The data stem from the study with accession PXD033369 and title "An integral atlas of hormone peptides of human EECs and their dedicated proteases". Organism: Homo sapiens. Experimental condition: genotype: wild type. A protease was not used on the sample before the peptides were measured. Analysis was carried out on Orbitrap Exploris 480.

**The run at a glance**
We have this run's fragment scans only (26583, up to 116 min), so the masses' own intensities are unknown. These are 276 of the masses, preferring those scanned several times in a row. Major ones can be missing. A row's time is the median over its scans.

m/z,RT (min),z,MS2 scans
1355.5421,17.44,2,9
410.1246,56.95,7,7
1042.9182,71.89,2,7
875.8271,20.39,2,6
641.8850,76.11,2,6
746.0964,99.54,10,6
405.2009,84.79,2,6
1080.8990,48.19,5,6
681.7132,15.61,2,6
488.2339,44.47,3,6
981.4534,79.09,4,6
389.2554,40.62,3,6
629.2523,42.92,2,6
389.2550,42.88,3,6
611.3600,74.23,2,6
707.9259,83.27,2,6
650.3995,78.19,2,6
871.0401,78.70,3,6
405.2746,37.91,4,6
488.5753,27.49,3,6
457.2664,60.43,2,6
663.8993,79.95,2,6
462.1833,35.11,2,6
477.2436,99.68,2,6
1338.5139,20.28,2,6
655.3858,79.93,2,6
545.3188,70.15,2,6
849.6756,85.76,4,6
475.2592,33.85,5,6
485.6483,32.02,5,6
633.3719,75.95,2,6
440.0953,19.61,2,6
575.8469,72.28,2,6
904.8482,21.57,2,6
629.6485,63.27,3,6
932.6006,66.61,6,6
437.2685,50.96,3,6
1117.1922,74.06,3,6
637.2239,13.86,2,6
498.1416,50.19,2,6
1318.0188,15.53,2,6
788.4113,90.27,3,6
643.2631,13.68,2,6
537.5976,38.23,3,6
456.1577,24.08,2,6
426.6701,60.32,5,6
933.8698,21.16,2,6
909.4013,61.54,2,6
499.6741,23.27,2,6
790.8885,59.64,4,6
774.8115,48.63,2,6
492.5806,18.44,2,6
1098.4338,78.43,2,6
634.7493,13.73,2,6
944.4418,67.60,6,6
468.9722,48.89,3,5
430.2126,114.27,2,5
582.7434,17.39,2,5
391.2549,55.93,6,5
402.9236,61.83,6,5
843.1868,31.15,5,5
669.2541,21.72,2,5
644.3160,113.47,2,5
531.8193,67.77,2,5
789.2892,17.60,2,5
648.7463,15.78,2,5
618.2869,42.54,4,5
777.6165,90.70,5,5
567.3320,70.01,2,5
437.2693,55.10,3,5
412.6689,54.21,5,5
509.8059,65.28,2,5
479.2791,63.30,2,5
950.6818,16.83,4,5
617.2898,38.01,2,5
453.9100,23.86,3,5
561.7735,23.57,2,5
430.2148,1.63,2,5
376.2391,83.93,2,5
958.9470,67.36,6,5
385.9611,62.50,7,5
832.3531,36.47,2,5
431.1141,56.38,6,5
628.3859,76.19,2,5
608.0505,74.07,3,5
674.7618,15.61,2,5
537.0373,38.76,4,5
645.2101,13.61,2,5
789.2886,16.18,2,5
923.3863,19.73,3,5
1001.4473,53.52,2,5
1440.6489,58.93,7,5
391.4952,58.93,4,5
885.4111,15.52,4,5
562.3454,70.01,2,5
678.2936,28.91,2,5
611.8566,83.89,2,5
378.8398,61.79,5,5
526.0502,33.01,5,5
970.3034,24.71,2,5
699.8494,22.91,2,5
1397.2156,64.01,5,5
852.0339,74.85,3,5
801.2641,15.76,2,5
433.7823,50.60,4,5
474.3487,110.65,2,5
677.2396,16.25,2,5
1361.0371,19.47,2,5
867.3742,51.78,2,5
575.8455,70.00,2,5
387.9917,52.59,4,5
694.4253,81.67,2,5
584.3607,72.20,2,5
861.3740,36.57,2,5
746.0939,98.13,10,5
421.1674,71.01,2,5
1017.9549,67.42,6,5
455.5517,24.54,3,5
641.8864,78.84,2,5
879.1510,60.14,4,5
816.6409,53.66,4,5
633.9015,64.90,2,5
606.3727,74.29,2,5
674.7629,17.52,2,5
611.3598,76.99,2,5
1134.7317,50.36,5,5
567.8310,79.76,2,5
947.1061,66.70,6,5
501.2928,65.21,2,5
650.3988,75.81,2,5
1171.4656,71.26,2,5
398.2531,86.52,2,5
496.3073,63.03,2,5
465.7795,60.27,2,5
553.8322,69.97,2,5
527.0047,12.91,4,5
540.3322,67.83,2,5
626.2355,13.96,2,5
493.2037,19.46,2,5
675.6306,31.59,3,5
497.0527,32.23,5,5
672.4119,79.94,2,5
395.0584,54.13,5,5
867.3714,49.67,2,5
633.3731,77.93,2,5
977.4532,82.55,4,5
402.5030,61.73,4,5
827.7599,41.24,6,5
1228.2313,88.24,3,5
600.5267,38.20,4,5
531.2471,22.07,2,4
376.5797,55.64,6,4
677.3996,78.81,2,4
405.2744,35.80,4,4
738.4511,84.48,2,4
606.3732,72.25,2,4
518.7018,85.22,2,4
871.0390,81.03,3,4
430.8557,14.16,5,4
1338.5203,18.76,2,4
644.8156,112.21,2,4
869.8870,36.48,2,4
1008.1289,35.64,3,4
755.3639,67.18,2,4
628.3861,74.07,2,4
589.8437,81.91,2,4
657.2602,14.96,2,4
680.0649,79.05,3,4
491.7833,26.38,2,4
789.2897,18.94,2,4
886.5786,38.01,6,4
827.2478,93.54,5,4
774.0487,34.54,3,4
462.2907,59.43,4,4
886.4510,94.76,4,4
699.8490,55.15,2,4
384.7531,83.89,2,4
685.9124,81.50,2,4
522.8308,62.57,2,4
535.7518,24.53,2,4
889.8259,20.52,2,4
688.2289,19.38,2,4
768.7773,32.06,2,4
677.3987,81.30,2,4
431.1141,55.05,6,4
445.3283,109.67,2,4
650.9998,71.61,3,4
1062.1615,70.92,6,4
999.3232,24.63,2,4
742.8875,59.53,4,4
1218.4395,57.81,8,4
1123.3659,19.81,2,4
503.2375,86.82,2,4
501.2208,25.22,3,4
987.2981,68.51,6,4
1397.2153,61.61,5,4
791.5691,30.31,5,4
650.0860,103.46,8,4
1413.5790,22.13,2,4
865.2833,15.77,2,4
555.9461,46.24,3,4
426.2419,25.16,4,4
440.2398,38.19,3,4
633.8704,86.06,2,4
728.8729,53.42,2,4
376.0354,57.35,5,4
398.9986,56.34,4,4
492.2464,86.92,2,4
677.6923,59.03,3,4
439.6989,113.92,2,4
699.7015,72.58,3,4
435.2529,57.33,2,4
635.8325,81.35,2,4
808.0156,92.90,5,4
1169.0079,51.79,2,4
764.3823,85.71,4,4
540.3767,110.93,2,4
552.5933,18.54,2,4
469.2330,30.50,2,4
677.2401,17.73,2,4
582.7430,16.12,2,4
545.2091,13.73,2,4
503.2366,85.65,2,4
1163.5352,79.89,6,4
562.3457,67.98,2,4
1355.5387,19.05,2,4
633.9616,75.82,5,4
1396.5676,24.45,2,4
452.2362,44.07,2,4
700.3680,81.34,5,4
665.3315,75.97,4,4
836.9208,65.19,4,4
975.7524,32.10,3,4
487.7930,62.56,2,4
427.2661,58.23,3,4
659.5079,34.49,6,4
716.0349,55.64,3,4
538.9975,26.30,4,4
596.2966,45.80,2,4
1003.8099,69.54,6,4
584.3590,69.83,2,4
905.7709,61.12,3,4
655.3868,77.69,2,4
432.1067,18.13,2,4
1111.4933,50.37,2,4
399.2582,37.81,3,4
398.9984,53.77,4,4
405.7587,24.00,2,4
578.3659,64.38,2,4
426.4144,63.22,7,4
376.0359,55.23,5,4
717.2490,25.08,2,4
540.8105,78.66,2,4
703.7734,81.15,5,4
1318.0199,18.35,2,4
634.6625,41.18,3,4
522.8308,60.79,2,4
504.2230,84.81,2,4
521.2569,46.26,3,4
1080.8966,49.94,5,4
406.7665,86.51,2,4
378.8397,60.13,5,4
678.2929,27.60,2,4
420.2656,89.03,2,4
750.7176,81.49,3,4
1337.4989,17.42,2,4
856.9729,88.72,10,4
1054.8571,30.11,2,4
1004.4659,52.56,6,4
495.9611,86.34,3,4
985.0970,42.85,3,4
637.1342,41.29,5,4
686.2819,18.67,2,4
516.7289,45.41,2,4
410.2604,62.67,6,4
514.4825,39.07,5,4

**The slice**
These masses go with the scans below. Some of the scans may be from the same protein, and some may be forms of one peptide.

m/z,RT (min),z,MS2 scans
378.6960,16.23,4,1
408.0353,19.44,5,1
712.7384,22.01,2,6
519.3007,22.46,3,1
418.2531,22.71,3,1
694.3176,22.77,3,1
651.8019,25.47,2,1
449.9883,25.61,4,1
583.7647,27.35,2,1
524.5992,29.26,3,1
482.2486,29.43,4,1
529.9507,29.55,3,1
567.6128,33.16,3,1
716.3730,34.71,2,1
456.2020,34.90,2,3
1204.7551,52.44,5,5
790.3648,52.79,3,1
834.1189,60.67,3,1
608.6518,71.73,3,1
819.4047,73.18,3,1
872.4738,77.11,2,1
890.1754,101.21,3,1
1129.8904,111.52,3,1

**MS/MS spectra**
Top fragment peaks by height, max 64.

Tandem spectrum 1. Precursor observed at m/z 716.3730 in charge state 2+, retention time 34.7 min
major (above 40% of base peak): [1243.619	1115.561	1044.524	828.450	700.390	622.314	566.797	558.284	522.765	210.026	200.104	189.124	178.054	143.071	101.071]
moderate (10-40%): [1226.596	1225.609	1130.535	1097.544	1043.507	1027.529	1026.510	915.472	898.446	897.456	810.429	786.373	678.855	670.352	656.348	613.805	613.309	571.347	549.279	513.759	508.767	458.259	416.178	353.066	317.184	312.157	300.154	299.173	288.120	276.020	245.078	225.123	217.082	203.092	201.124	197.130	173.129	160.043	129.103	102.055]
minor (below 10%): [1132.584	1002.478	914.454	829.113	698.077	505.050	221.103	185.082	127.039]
What it could be:
  LSEKLEQSEAQLG	secure
From: COP9 signalosome complex subunit 5 (COPS5, Q92905)
Explained peaks:
1243.62,b11
189.12,y2
1115.56,b10
622.31,b11^2
1044.52,b9
558.28,b10^2
828.45,b7
101.07,imm(Q)
200.10,AQ internal
522.77,b9^2
700.39,b6
678.86,b12^2
513.76,b9-H2O^2
571.35,b5
217.08,SE internal
201.12,b2
102.06,imm(E)
299.17,y3-H2O
317.18,y3
613.81,b11-NH3^2
549.28,b10-H2O^2
458.26,b4
613.31,b11-H2O^2
416.18,QSEA internal
1226.60,b11-NH3
1225.61,b11-H2O
1026.51,b9-H2O
1097.54,b10-H2O
288.12,SEA internal
300.15,y3-NH3
173.13,a2
898.45,b8-NH3
312.16,b3-H2O

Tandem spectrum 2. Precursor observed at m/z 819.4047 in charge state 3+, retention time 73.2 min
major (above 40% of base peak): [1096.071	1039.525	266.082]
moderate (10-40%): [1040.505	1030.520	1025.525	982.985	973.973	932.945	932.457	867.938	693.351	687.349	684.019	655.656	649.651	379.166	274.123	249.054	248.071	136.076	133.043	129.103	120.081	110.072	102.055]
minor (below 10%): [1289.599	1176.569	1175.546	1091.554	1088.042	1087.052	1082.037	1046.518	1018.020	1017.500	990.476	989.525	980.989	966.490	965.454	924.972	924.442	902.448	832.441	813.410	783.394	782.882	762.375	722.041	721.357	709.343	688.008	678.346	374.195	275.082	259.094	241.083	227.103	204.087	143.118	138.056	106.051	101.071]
What it could be:
  NC(+57.02)FAIRHFENKFAVETLIC(+57.02)S	secure
From: Integral membrane protein 2B (ITM2B, Q9Y287)
Explained peaks:
266.08,y2
1039.53,y9
1096.07,b18^2
133.04,imm(C(cam))
982.99,b16^2
1030.52,b17-H2O^2
120.08,imm(F)
102.06,imm(E)
932.46,b15^2
867.94,b14^2
110.07,imm(H)
248.07,y2-H2O
973.97,b16-H2O^2
379.17,y3
274.12,IC(+57.02) internal
1087.05,b18-H2O^2
1046.52,b8
762.38,b6
275.08,b2
1175.55,b9
782.88,b12^2
813.41,parent-H2O^3
709.34,b11^2
1091.55,y18^2
1018.02,y17^2
106.05,y1
1289.60,b10

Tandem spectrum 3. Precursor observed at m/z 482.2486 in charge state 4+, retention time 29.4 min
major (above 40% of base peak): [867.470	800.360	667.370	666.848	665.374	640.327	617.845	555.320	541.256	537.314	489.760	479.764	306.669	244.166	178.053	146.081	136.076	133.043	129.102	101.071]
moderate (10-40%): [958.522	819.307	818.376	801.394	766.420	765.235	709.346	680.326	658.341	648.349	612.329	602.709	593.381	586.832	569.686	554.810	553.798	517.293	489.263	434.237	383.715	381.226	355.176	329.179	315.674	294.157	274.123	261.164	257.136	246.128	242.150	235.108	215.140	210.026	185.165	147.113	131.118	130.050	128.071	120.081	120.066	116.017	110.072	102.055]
What it could be:
  ELRC(+57.02)VC(+57.02)LQTTQGVHPK	secure
From: C-X-C motif chemokine 5 (CXCL5, P42830)
Explained peaks:
133.04,imm(C(cam))
537.31,y5
129.10,y1-H2O
640.33,b5-H2O
244.17,y2
541.26,b4-H2O
101.07,imm(Q)
489.76,y9-NH3^2
665.37,y6
867.47,y8
800.36,b6-H2O
489.26,y9-H2O^2
381.23,y3
658.34,b5
766.42,y7
110.07,imm(H)
102.06,a1
648.35,y6-NH3
434.24,y8^2
147.11,y1
215.14,a2
294.16,GVH internal
554.81,y10^2
383.72,y7^2

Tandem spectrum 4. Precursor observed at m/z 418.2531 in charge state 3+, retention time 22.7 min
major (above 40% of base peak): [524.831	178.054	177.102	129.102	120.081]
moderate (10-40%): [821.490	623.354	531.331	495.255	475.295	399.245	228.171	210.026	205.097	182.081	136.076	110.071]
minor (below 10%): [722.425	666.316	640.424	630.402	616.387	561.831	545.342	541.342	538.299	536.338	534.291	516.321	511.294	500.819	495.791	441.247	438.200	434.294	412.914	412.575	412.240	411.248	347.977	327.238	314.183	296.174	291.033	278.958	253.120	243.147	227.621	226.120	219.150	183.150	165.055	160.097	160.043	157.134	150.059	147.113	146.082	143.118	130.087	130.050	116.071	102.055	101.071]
What it could be:
  GFVKVVKNKAY	secure
From: Large ribosomal subunit protein uL18 (RPL5, P46777)
Explained peaks:
177.10,a2
524.83,y9^2
120.08,imm(F)
475.30,y8^2
136.08,imm(Y)
182.08,y1
821.49,y7
399.25,y10^3
205.10,b2
531.33,b5
623.35,y5
228.17,VK internal
495.26,y4
722.43,y6
327.24,VKV internal
243.15,KN internal
412.91,parent-NH3^3 iso1
536.34,b10^2
253.12,y2
516.32,y9-NH3^2
630.40,b6
411.25,y7^2
412.58,parent-NH3^3
500.82,b9^2
314.18,NKA internal

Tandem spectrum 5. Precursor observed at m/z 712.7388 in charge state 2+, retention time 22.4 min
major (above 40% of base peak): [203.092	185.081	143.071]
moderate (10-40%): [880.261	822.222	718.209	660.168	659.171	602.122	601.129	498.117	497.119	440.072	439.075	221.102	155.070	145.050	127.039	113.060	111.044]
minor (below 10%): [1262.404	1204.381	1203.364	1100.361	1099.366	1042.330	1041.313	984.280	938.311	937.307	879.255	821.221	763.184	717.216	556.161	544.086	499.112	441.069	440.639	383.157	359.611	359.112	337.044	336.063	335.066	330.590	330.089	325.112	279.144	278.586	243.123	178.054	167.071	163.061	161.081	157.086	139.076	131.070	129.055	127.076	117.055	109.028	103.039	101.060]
What it could be: unknown

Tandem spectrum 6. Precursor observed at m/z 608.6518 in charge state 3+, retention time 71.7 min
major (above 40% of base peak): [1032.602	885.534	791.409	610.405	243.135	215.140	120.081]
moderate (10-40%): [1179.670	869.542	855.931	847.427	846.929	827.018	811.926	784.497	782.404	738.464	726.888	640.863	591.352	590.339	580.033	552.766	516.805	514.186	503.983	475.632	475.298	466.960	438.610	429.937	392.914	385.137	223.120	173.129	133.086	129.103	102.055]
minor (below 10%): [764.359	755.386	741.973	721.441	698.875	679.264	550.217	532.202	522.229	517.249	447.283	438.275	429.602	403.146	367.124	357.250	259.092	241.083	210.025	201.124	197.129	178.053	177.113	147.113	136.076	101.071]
What it could be:
  LEEGDTFFFQPRPLK	secure
From: Splicing factor 3B subunit 3 (SF3B3, Q15393)
Explained peaks:
215.14,a2
791.41,y13^2
610.41,y5
243.14,b2
885.53,y7
120.08,imm(F)
1032.60,y8
855.93,y14^2
726.89,y12^2
738.46,y6
129.10,y1-H2O
102.06,imm(E)
782.40,y13-H2O^2
640.86,y10^2
1179.67,y9
847.43,y14-H2O^2 iso1
516.81,y8^2
846.93,y14-H2O^2
590.34,y9^2
357.25,y3
147.11,y1
403.15,EGDT internal
241.08,EE-H2O internal
101.07,imm(Q)
259.09,EE internal
721.44,y6-NH3

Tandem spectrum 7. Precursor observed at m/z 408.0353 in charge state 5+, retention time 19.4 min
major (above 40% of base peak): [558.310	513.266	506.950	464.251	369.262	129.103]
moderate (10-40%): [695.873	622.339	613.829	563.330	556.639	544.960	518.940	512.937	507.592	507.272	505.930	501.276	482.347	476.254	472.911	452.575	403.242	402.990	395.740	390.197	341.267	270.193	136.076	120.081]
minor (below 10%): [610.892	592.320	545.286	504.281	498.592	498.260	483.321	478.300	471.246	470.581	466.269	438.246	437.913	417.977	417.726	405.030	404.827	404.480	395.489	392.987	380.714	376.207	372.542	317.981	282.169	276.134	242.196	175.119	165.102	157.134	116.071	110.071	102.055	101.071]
What it could be:
  RLVIQDKNKYNTPKYR	secure
From: Large ribosomal subunit protein uL18 (RPL5, P46777)
Explained peaks:
369.26,b3
270.19,b2
476.25,y11^3
518.94,y12^3
563.33,y4
341.27,a3
556.64,y13^3
482.35,b4
136.08,imm(Y)
242.20,a2
592.32,y9^2
101.07,imm(Q)
471.25,y7^2
438.25,y10^3 iso1
282.17,y4^2
437.91,y10^3
380.71,y6-H2O^2
175.12,y1

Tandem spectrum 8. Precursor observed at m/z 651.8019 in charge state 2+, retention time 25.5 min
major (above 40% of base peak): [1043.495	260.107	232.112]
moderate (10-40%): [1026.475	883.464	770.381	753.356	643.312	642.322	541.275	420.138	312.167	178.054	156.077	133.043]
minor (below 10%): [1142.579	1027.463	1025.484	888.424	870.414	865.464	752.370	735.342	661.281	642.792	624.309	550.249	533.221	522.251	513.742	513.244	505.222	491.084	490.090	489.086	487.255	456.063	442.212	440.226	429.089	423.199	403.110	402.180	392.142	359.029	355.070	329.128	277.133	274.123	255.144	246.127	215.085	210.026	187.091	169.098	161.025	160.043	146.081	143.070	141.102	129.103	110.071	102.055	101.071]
What it could be:
  C(+57.02)VC(+57.02)LQTTQGVH	secure
From: C-X-C motif chemokine 5 (CXCL5, P42830)
Explained peaks:
232.11,a2
1043.50,y9
260.11,b2
420.14,b3
642.32,y6
883.46,y8
156.08,y1
770.38,y7
133.04,a1
753.36,y7-NH3
541.28,y5
1026.48,y9-NH3
312.17,y3
642.79,parent-H2O^2
246.13,C(+57.02)L-CO internal
752.37,y7-H2O
533.22,b4
402.18,C(+57.02)LQ internal
274.12,C(+57.02)L internal
110.07,imm(H)
440.23,y4
1025.48,y9-H2O
423.20,y4-NH3
522.25,y9^2
392.14,a3
661.28,b5
101.07,imm(Q)
624.31,y6-H2O
255.14,y2
513.74,y9-NH3^2
513.24,y9-H2O^2

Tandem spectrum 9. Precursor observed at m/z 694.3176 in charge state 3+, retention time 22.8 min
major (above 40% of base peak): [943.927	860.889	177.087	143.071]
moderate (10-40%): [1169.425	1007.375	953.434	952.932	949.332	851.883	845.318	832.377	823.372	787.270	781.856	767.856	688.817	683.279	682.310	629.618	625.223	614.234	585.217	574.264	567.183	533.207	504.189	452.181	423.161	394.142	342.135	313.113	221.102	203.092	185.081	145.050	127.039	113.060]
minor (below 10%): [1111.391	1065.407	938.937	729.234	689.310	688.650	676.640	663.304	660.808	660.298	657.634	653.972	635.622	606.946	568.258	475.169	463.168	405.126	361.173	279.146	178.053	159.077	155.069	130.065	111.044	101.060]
What it could be:
  (-17.03)-QVSTHKQSESSHGWTGPSTG	probable
From: Filaggrin (FLG, P20930), a common contaminant
Explained peaks:
860.89,b16^2
177.09,y2
943.93,b18-H2O^2
953.43,b18^2 iso1
952.93,b18^2
832.38,b15^2
851.88,b16-H2O^2
781.86,b14^2
823.37,b15-H2O^2
688.82,b13^2
159.08,y2-H2O
660.30,b12^2
361.17,y4

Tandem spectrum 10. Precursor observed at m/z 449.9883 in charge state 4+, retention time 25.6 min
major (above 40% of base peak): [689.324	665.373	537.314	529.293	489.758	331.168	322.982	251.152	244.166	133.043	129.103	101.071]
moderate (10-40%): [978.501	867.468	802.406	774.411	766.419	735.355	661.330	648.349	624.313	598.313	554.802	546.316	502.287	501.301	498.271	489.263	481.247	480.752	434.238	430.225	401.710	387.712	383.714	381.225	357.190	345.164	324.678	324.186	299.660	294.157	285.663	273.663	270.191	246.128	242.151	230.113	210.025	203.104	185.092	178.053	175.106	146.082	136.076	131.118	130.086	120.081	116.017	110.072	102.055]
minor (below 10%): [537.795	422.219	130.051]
Compared with scan 3, this peptide measures about 129.04 Da lighter. Shared peaks include scan 3's y3, y5, y6, y7, y7^2, y8, y8^2 and y10^2. Shifted by that mass: that scan's b5 to 529.29 (b4 here).
What it could be:
  LRC(+57.02)VC(+57.02)LQTTQGVHPK	secure
From: C-X-C motif chemokine 5 (CXCL5, P42830)
Explained peaks:
689.32,b5
529.29,b4
537.31,y5
133.04,imm(C(cam))
244.17,y2
489.76,y9-NH3^2
129.10,y1-H2O
101.07,imm(Q)
665.37,y6
489.26,y9-H2O^2
434.24,y8^2
867.47,y8
648.35,y6-NH3
110.07,imm(H)
345.16,b5^2
802.41,b6
766.42,y7
381.23,y3
430.23,b3
324.68,y6-NH3^2
242.15,LQ internal
175.11,TT-CO internal
185.09,TT-H2O internal
774.41,a6
294.16,GVH internal
130.09,y1-NH3
203.10,TT internal
498.27,y9^2
978.50,y9-NH3
230.11,QT internal
383.71,y7^2
401.71,b6^2
661.33,a5
270.19,b2
554.80,y10^2

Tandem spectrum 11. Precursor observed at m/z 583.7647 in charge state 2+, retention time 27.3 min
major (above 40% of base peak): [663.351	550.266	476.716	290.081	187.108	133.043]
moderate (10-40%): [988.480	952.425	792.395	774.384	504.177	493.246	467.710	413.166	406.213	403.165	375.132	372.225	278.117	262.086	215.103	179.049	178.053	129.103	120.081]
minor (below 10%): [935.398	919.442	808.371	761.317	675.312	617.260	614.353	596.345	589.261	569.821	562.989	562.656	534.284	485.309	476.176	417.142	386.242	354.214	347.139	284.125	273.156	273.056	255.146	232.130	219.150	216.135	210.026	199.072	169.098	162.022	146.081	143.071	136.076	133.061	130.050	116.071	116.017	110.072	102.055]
What it could be:
  DVC(+57.02)EIGSKVC(+57.02)	secure
From: Inorganic pyrophosphatase (PPA1, Q15181)
Explained peaks:
550.27,y5
663.35,y6
187.11,a2
133.04,imm(C(cam))
290.08,C(+57.02)E internal
476.72,y8^2
952.43,y8
792.40,y7
179.05,y1
504.18,b4
375.13,b3
215.10,b2
372.23,GSKV internal
467.71,y8-H2O^2
774.38,y7-H2O
493.25,y4
403.17,C(+57.02)EI internal
262.09,C(+57.02)E-CO internal
278.12,y2
988.48,b9
406.21,y3
273.16,GSK internal
617.26,b5
102.06,imm(E)
386.24,IGSK internal
216.14,SK internal
255.15,GSK-H2O internal
761.32,b7
935.40,y8-NH3
347.14,a3

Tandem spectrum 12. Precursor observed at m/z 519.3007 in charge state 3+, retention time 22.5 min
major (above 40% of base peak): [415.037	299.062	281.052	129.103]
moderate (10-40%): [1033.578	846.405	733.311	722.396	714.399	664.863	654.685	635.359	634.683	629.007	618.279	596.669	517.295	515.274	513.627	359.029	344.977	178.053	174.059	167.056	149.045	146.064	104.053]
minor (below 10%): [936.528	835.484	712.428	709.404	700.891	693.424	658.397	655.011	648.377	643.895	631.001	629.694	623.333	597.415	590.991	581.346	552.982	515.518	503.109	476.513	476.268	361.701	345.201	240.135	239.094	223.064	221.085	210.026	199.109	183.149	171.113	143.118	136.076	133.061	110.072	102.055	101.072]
What it could be:
  KVIQKILDGGNKEN	probable
From: C-X-C motif chemokine 5 (CXCL5, P42830)
Explained peaks:
513.63,parent-NH3^3
733.31,y7
664.86,y12^2
714.40,y13^2
618.28,y6
846.41,y8
133.06,y1
101.07,imm(Q)
597.42,b5
102.06,imm(E)
712.43,b13^2

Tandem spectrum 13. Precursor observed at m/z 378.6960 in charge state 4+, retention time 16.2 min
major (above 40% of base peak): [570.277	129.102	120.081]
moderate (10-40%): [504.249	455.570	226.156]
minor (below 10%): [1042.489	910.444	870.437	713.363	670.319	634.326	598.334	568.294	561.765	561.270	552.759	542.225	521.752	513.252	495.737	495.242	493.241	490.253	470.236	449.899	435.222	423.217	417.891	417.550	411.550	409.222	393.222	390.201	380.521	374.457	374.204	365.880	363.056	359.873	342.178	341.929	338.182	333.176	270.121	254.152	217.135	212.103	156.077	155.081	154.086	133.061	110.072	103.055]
What it could be:
  FPKPGGSQDKSLHN	secure
From: Secretogranin-3 (SCG3, Q8WXD2)
Explained peaks:
120.08,imm(F)
570.28,y11^2
226.16,PK internal
455.57,y13^3
561.77,y11-NH3^2
513.25,b10-NH3^2
133.06,y1
110.07,imm(H)
270.12,y2
561.27,y11-H2O^2
521.75,y10^2
470.24,y4
380.52,y11^3
634.33,y12^2
542.23,PGGSQD internal
423.22,y12^3
1042.49,y10
598.33,y5
493.24,y9^2
713.36,y6
910.44,y8-H2O
338.18,SLH internal
155.08,PG internal
341.93,y13^4
342.18,y13^4 iso1
217.14,a2
212.10,PGG internal

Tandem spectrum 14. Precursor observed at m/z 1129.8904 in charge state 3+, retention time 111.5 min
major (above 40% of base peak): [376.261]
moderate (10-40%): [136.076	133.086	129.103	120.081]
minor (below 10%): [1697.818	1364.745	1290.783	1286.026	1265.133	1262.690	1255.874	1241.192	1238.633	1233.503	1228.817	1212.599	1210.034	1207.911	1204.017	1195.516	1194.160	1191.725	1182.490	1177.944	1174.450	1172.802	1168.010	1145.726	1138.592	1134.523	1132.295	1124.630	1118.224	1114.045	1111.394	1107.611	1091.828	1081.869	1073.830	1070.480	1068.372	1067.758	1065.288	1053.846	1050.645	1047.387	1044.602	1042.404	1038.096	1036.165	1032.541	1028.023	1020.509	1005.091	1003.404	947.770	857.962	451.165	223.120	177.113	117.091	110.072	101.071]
What it could be: unassigned

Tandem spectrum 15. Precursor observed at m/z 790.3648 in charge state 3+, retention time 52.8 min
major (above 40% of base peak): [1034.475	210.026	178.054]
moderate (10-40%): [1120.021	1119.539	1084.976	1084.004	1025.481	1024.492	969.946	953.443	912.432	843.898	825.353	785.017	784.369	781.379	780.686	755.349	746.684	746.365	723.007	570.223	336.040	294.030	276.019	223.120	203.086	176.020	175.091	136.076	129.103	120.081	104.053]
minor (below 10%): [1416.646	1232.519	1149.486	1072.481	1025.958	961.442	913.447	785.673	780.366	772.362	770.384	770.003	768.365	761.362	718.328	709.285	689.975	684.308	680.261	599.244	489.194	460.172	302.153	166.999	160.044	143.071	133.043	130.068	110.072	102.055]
What it could be:
  MAVEDHFELC(+57.02)LAKC(+57.02)RTSSQS	secure
From: SREBP regulating gene protein (SPRING1, Q9H741)
Explained peaks:
1034.48,y17^2
203.09,b2
723.01,y18^3
1084.00,y18^2
969.95,y16^2
912.43,y15^2
746.68,y19^3
175.09,a2
784.37,parent-H2O^3
825.35,y7
953.44,y8
1119.54,y19^2
104.05,imm(M)
843.90,y14^2
1024.49,y9
120.08,imm(F)
1232.52,b10
133.04,imm(C(cam))
302.15,b3
961.44,y16-NH3^2
1025.96,y17-NH3^2
102.06,imm(E)
1072.48,b9
110.07,imm(H)
761.36,y13-H2O^2
1416.65,b12

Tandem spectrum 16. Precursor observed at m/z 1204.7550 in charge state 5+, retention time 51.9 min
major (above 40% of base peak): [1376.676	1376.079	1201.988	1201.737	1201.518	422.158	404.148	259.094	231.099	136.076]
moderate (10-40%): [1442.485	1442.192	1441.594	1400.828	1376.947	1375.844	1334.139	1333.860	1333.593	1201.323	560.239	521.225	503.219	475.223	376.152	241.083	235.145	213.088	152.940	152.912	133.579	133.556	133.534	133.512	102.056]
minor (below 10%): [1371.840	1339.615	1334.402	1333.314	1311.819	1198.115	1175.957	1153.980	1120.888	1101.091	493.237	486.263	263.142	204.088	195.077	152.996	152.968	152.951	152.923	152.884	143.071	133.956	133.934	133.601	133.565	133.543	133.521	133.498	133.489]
What it could be: no reliable match

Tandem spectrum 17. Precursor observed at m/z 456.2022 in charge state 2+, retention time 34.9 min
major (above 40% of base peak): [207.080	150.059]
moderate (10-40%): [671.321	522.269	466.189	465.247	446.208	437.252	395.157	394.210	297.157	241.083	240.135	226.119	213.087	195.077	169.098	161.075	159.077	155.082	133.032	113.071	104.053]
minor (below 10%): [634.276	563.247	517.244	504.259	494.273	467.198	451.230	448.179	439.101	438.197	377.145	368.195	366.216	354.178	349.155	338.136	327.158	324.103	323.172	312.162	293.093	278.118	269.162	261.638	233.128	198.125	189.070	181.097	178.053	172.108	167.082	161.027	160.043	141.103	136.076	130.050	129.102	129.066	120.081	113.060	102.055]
What it could be:
  (-17.03)-QEPGAPAAGM	secure
From: Carboxypeptidase E (CPE, P16870)
Explained peaks:
150.06,y1
207.08,y2
394.21,PGAPA internal
104.05,imm(M)
240.14,APA internal
465.25,PGAPAA internal
395.16,b4
446.21,y5
226.12,PGA internal
297.16,GAPA internal
466.19,b5
671.32,y8
169.10,AP internal
241.08,b2
213.09,a2
155.08,PG internal
278.12,y3
141.10,AP-CO internal
438.20,a5
338.14,b3
129.07,GA internal
102.06,imm(E)
323.17,PGAP internal
189.07,y2-H2O
563.25,b6
448.18,b5-H2O
377.15,b4-H2O
349.16,y4
517.24,y6

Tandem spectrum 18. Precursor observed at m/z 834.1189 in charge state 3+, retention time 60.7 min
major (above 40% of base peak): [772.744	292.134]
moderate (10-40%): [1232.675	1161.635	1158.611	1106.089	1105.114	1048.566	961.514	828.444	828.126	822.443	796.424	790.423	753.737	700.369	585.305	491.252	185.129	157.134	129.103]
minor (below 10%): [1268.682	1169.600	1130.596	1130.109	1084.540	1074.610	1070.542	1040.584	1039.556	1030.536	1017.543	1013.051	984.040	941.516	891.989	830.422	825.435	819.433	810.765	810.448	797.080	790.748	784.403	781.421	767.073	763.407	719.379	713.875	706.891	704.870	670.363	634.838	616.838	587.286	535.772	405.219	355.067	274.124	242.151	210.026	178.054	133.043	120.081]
What it could be:
  AIGPQC(+57.02)SKVEVVASLKNGKEIC(+57.02)L	secure
From: C-X-C motif chemokine 5 (CXCL5, P42830)
Explained peaks:
772.74,y21^3
292.13,y2
1105.11,b21^2
1158.61,y21^2
157.13,a2
753.74,y20^3
828.44,parent-NH3^3
961.51,y8
585.31,b11^2
1161.64,y10
1232.68,y11
185.13,b2
1048.57,b20^2
274.12,y2-H2O
670.36,b13^2
704.87,b14-H2O^2
1169.60,b11
634.84,b12^2
1070.54,b10
1017.54,y18^2
1130.11,y20^2
133.04,imm(C(cam))
535.77,b10^2
984.04,b19^2
405.22,y3
719.38,y6
616.84,y11^2
1074.61,y9
1039.56,b20-H2O^2
242.15,b3
1268.68,b12
713.88,b14^2

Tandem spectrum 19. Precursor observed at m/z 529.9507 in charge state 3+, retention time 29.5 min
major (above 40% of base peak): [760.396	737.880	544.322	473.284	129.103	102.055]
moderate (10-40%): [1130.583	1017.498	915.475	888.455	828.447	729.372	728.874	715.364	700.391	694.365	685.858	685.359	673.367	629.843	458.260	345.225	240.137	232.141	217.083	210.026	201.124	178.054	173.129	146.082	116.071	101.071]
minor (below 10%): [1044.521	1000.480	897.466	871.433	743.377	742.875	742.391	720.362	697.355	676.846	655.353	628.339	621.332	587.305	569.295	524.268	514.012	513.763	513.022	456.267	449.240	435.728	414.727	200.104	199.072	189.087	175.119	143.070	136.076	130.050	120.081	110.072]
Against scan 1, this peptide measures about 156.10 Da heavier. Shared peaks include scan 1's b2, b4, b6, b7 and b9. Shifted by that mass: scan 1's y2 to 345.23 (y3 here), y3 to 473.28 (y4 here).
What it could be:
  LSEKLEQSEAQLGR	secure
From: COP9 signalosome complex subunit 5 (COPS5, Q92905)
Explained peaks:
544.32,y5
737.88,y13^2
760.40,y7
473.28,y4
102.06,imm(E)
345.23,y3
673.37,y6
694.37,y12^2
232.14,y2
173.13,a2
729.37,y13-NH3^2
201.12,b2
1017.50,y9
101.07,imm(Q)
728.87,y13-H2O^2
700.39,b6
458.26,b4
1130.58,y10
888.46,y8
629.84,y11^2
828.45,b7
217.08,SE internal
685.86,y12-H2O^2 iso1
685.36,y12-H2O^2
915.48,b8
621.33,y11-NH3^2
175.12,y1
743.38,y7-NH3
897.47,b8-H2O
513.76,b9-H2O^2
449.24,b8-H2O^2
435.73,y8-H2O^2
742.39,y7-H2O
414.73,b7^2
199.07,SE-H2O internal
1000.48,y9-NH3
871.43,y8-NH3
189.09,SE-CO internal
655.35,y6-H2O
200.10,AQ internal
1044.52,b9

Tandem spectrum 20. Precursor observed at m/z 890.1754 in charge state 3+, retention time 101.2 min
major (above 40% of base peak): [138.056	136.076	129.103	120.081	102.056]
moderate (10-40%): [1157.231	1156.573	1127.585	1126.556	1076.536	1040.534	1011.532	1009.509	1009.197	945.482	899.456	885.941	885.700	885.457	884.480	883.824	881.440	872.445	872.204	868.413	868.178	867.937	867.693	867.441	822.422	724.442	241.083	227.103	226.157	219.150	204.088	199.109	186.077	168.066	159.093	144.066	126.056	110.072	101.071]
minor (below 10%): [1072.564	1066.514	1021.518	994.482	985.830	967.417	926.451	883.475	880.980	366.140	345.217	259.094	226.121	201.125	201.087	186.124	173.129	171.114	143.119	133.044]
What it could be: unassigned

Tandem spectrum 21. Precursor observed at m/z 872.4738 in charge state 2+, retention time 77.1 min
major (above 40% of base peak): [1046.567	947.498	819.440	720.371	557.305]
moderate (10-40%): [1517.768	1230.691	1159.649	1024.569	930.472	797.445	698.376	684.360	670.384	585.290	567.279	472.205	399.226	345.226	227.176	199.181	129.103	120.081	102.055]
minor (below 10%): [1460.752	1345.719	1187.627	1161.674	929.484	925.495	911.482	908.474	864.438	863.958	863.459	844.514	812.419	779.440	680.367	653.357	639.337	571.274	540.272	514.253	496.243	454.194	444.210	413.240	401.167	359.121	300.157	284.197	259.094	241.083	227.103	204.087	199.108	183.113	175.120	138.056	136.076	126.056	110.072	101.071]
What it could be:
  LLGDDALVQVYPDGIR	secure
From: Splicing factor 3B subunit 3 (SF3B3, Q15393)
Explained peaks:
947.50,y8
1046.57,y9
557.31,y5
720.37,y6
819.44,y7
199.18,a2
1159.65,y10
345.23,y3
585.29,b6
1517.77,y14
227.18,b2
698.38,b7
797.45,b8
1230.69,y11
399.23,b4
567.28,b6-H2O
930.47,y8-NH3
670.38,a7
1024.57,b10
1345.72,y12
925.50,b9
300.16,DAL internal
514.25,b5
175.12,y1
136.08,imm(Y)
359.12,GDDA internal
496.24,b5-H2O
1187.63,b11
401.17,LGDD internal
680.37,b7-H2O
1460.75,y13
863.96,parent-NH3^2
929.48,y8-H2O
101.07,imm(Q)
908.47,b9-NH3
284.20,b3
863.46,parent-H2O^2
779.44,b8-H2O

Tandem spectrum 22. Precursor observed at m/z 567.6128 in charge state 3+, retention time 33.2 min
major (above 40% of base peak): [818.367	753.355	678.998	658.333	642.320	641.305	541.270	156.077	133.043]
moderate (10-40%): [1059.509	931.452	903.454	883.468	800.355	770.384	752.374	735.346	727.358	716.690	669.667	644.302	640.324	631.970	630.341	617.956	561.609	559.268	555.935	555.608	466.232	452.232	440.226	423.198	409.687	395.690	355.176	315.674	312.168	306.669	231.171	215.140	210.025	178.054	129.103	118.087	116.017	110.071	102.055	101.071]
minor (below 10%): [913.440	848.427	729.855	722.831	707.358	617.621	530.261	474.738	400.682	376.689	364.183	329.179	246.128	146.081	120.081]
Relative to scan 3, the neutral mass is about 225.15 Da lighter. Recurring here: that scan's b5. Shifted by that mass: scan 3's y3 to 156.08 (y1 here), y5 to 312.17 (y3 here), y6 to 440.23 (y4 here), y7 to 541.27 (y5 here), y8 to 642.32 (y6 here).
What it could be:
  ELRC(+57.02)VC(+57.02)LQTTQGVH	secure
From: C-X-C motif chemokine 5 (CXCL5, P42830)
Explained peaks:
642.32,y6
818.37,b6
156.08,y1
641.31,b5-NH3
541.27,y5
753.36,y7-NH3
133.04,imm(C(cam))
658.33,b5
640.32,b5-H2O
931.45,b7
409.69,b6^2
770.38,y7
101.07,imm(Q)
312.17,y3
800.36,b6-H2O
110.07,imm(H)
561.61,parent-H2O^3
423.20,y4-NH3
883.47,y8
903.45,a7
752.37,y7-H2O
440.23,y4
1059.51,b8
102.06,a1
630.34,a5
215.14,a2
559.27,b4
466.23,b7^2
376.69,y7-H2O^2
530.26,b8^2
729.86,y12^2
400.68,b6-H2O^2
913.44,b7-H2O

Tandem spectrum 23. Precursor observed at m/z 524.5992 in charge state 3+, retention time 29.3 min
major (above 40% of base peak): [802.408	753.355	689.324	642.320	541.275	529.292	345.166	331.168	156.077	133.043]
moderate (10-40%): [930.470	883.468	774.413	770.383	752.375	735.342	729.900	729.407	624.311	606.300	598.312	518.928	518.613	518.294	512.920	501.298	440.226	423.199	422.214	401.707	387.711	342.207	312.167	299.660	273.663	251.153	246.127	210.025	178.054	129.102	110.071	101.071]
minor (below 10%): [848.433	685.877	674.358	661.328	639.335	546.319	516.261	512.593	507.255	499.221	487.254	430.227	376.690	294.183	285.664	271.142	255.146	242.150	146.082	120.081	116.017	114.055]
Relative to scan 22, this peptide measures about 129.04 Da lighter. Recurring here: that scan's y1, y3, y4, y5, y6, y7 and y8. Shifted by that mass, divided by the ion's charge: that scan's b4 to 430.23 (b3 here), b5 to 529.29 (b4 here), b6 to 689.32 (b5 here), b6^2 to 345.17 (b5^2 here), b7 to 802.41 (b6 here).
What it could be:
  LRC(+57.02)VC(+57.02)LQTTQGVH	secure
From: C-X-C motif chemokine 5 (CXCL5, P42830)
Explained peaks:
689.32,b5
642.32,y6
156.08,y1
529.29,b4
802.41,b6
753.36,y7-NH3
133.04,imm(C(cam))
541.28,y5
345.17,b5^2
101.07,imm(Q)
312.17,y3
774.41,a6
770.38,y7
110.07,imm(H)
930.47,b7
501.30,a4
423.20,y4-NH3
440.23,y4
518.93,parent-NH3^3
401.71,b6^2
883.47,y8
752.38,y7-H2O
624.31,y6-H2O
422.21,y4-H2O
661.33,a5
255.15,y2
507.26,b8-H2O^2
376.69,y7-H2O^2
271.14,y5^2
516.26,b8^2
430.23,b3
242.15,LQ internal

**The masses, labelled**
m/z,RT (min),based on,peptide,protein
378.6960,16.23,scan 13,FPKPGGSQDKSLHN,SCG3
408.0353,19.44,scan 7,RLVIQDKNKYNTPKYR,RPL5
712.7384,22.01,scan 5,no label,-
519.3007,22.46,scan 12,KVIQKILDGGNKEN,CXCL5
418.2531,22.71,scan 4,GFVKVVKNKAY,RPL5
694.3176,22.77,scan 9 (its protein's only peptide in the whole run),(-17.03)-QVSTHKQSESSHGWTGPSTG,"FLG, a contaminant (rests on one peptide)"
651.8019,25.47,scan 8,C(+57.02)VC(+57.02)LQTTQGVH,CXCL5
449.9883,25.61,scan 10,LRC(+57.02)VC(+57.02)LQTTQGVHPK,CXCL5
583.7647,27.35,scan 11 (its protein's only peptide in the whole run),DVC(+57.02)EIGSKVC(+57.02),PPA1 (rests on one peptide)
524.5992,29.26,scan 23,LRC(+57.02)VC(+57.02)LQTTQGVH,CXCL5
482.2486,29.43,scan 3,ELRC(+57.02)VC(+57.02)LQTTQGVHPK,CXCL5
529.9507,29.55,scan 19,LSEKLEQSEAQLGR,COPS5
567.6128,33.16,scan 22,ELRC(+57.02)VC(+57.02)LQTTQGVH,CXCL5
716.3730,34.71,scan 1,LSEKLEQSEAQLG,COPS5
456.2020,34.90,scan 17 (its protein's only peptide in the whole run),(-17.03)-QEPGAPAAGM,CPE (rests on one peptide)
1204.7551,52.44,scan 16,no label,-
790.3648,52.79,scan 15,MAVEDHFELC(+57.02)LAKC(+57.02)RTSSQS,SPRING1
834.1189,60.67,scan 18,AIGPQC(+57.02)SKVEVVASLKNGKEIC(+57.02)L,CXCL5
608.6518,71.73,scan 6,LEEGDTFFFQPRPLK,SF3B3
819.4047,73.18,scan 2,NC(+57.02)FAIRHFENKFAVETLIC(+57.02)S,ITM2B
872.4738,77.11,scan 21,LLGDDALVQVYPDGIR,SF3B3
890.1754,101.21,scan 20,no label,-
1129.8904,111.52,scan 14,no label,-

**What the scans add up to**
- Scans 1 and 19: 2 peptides of COP9 signalosome complex subunit 5 (COPS5, Q92905). These scans cover residues 269-282 of its 334 residues.
- Scans 3, 8, 10, 12, 18, 22 and 23: 7 peptides of C-X-C motif chemokine 5 (CXCL5, P42830). These scans cover residues 46-61, 70-92 and 101-114 of its 114 residues.
- Scans 4 and 7: 2 peptides of Large ribosomal subunit protein uL18 (RPL5, P46777). These scans cover residues 2-12 and 35-50 of its 297 residues.
- Scans 6 and 21: 2 peptides of Splicing factor 3B subunit 3 (SF3B3, Q15393). These scans cover residues 379-393 and 510-525 of its 1217 residues.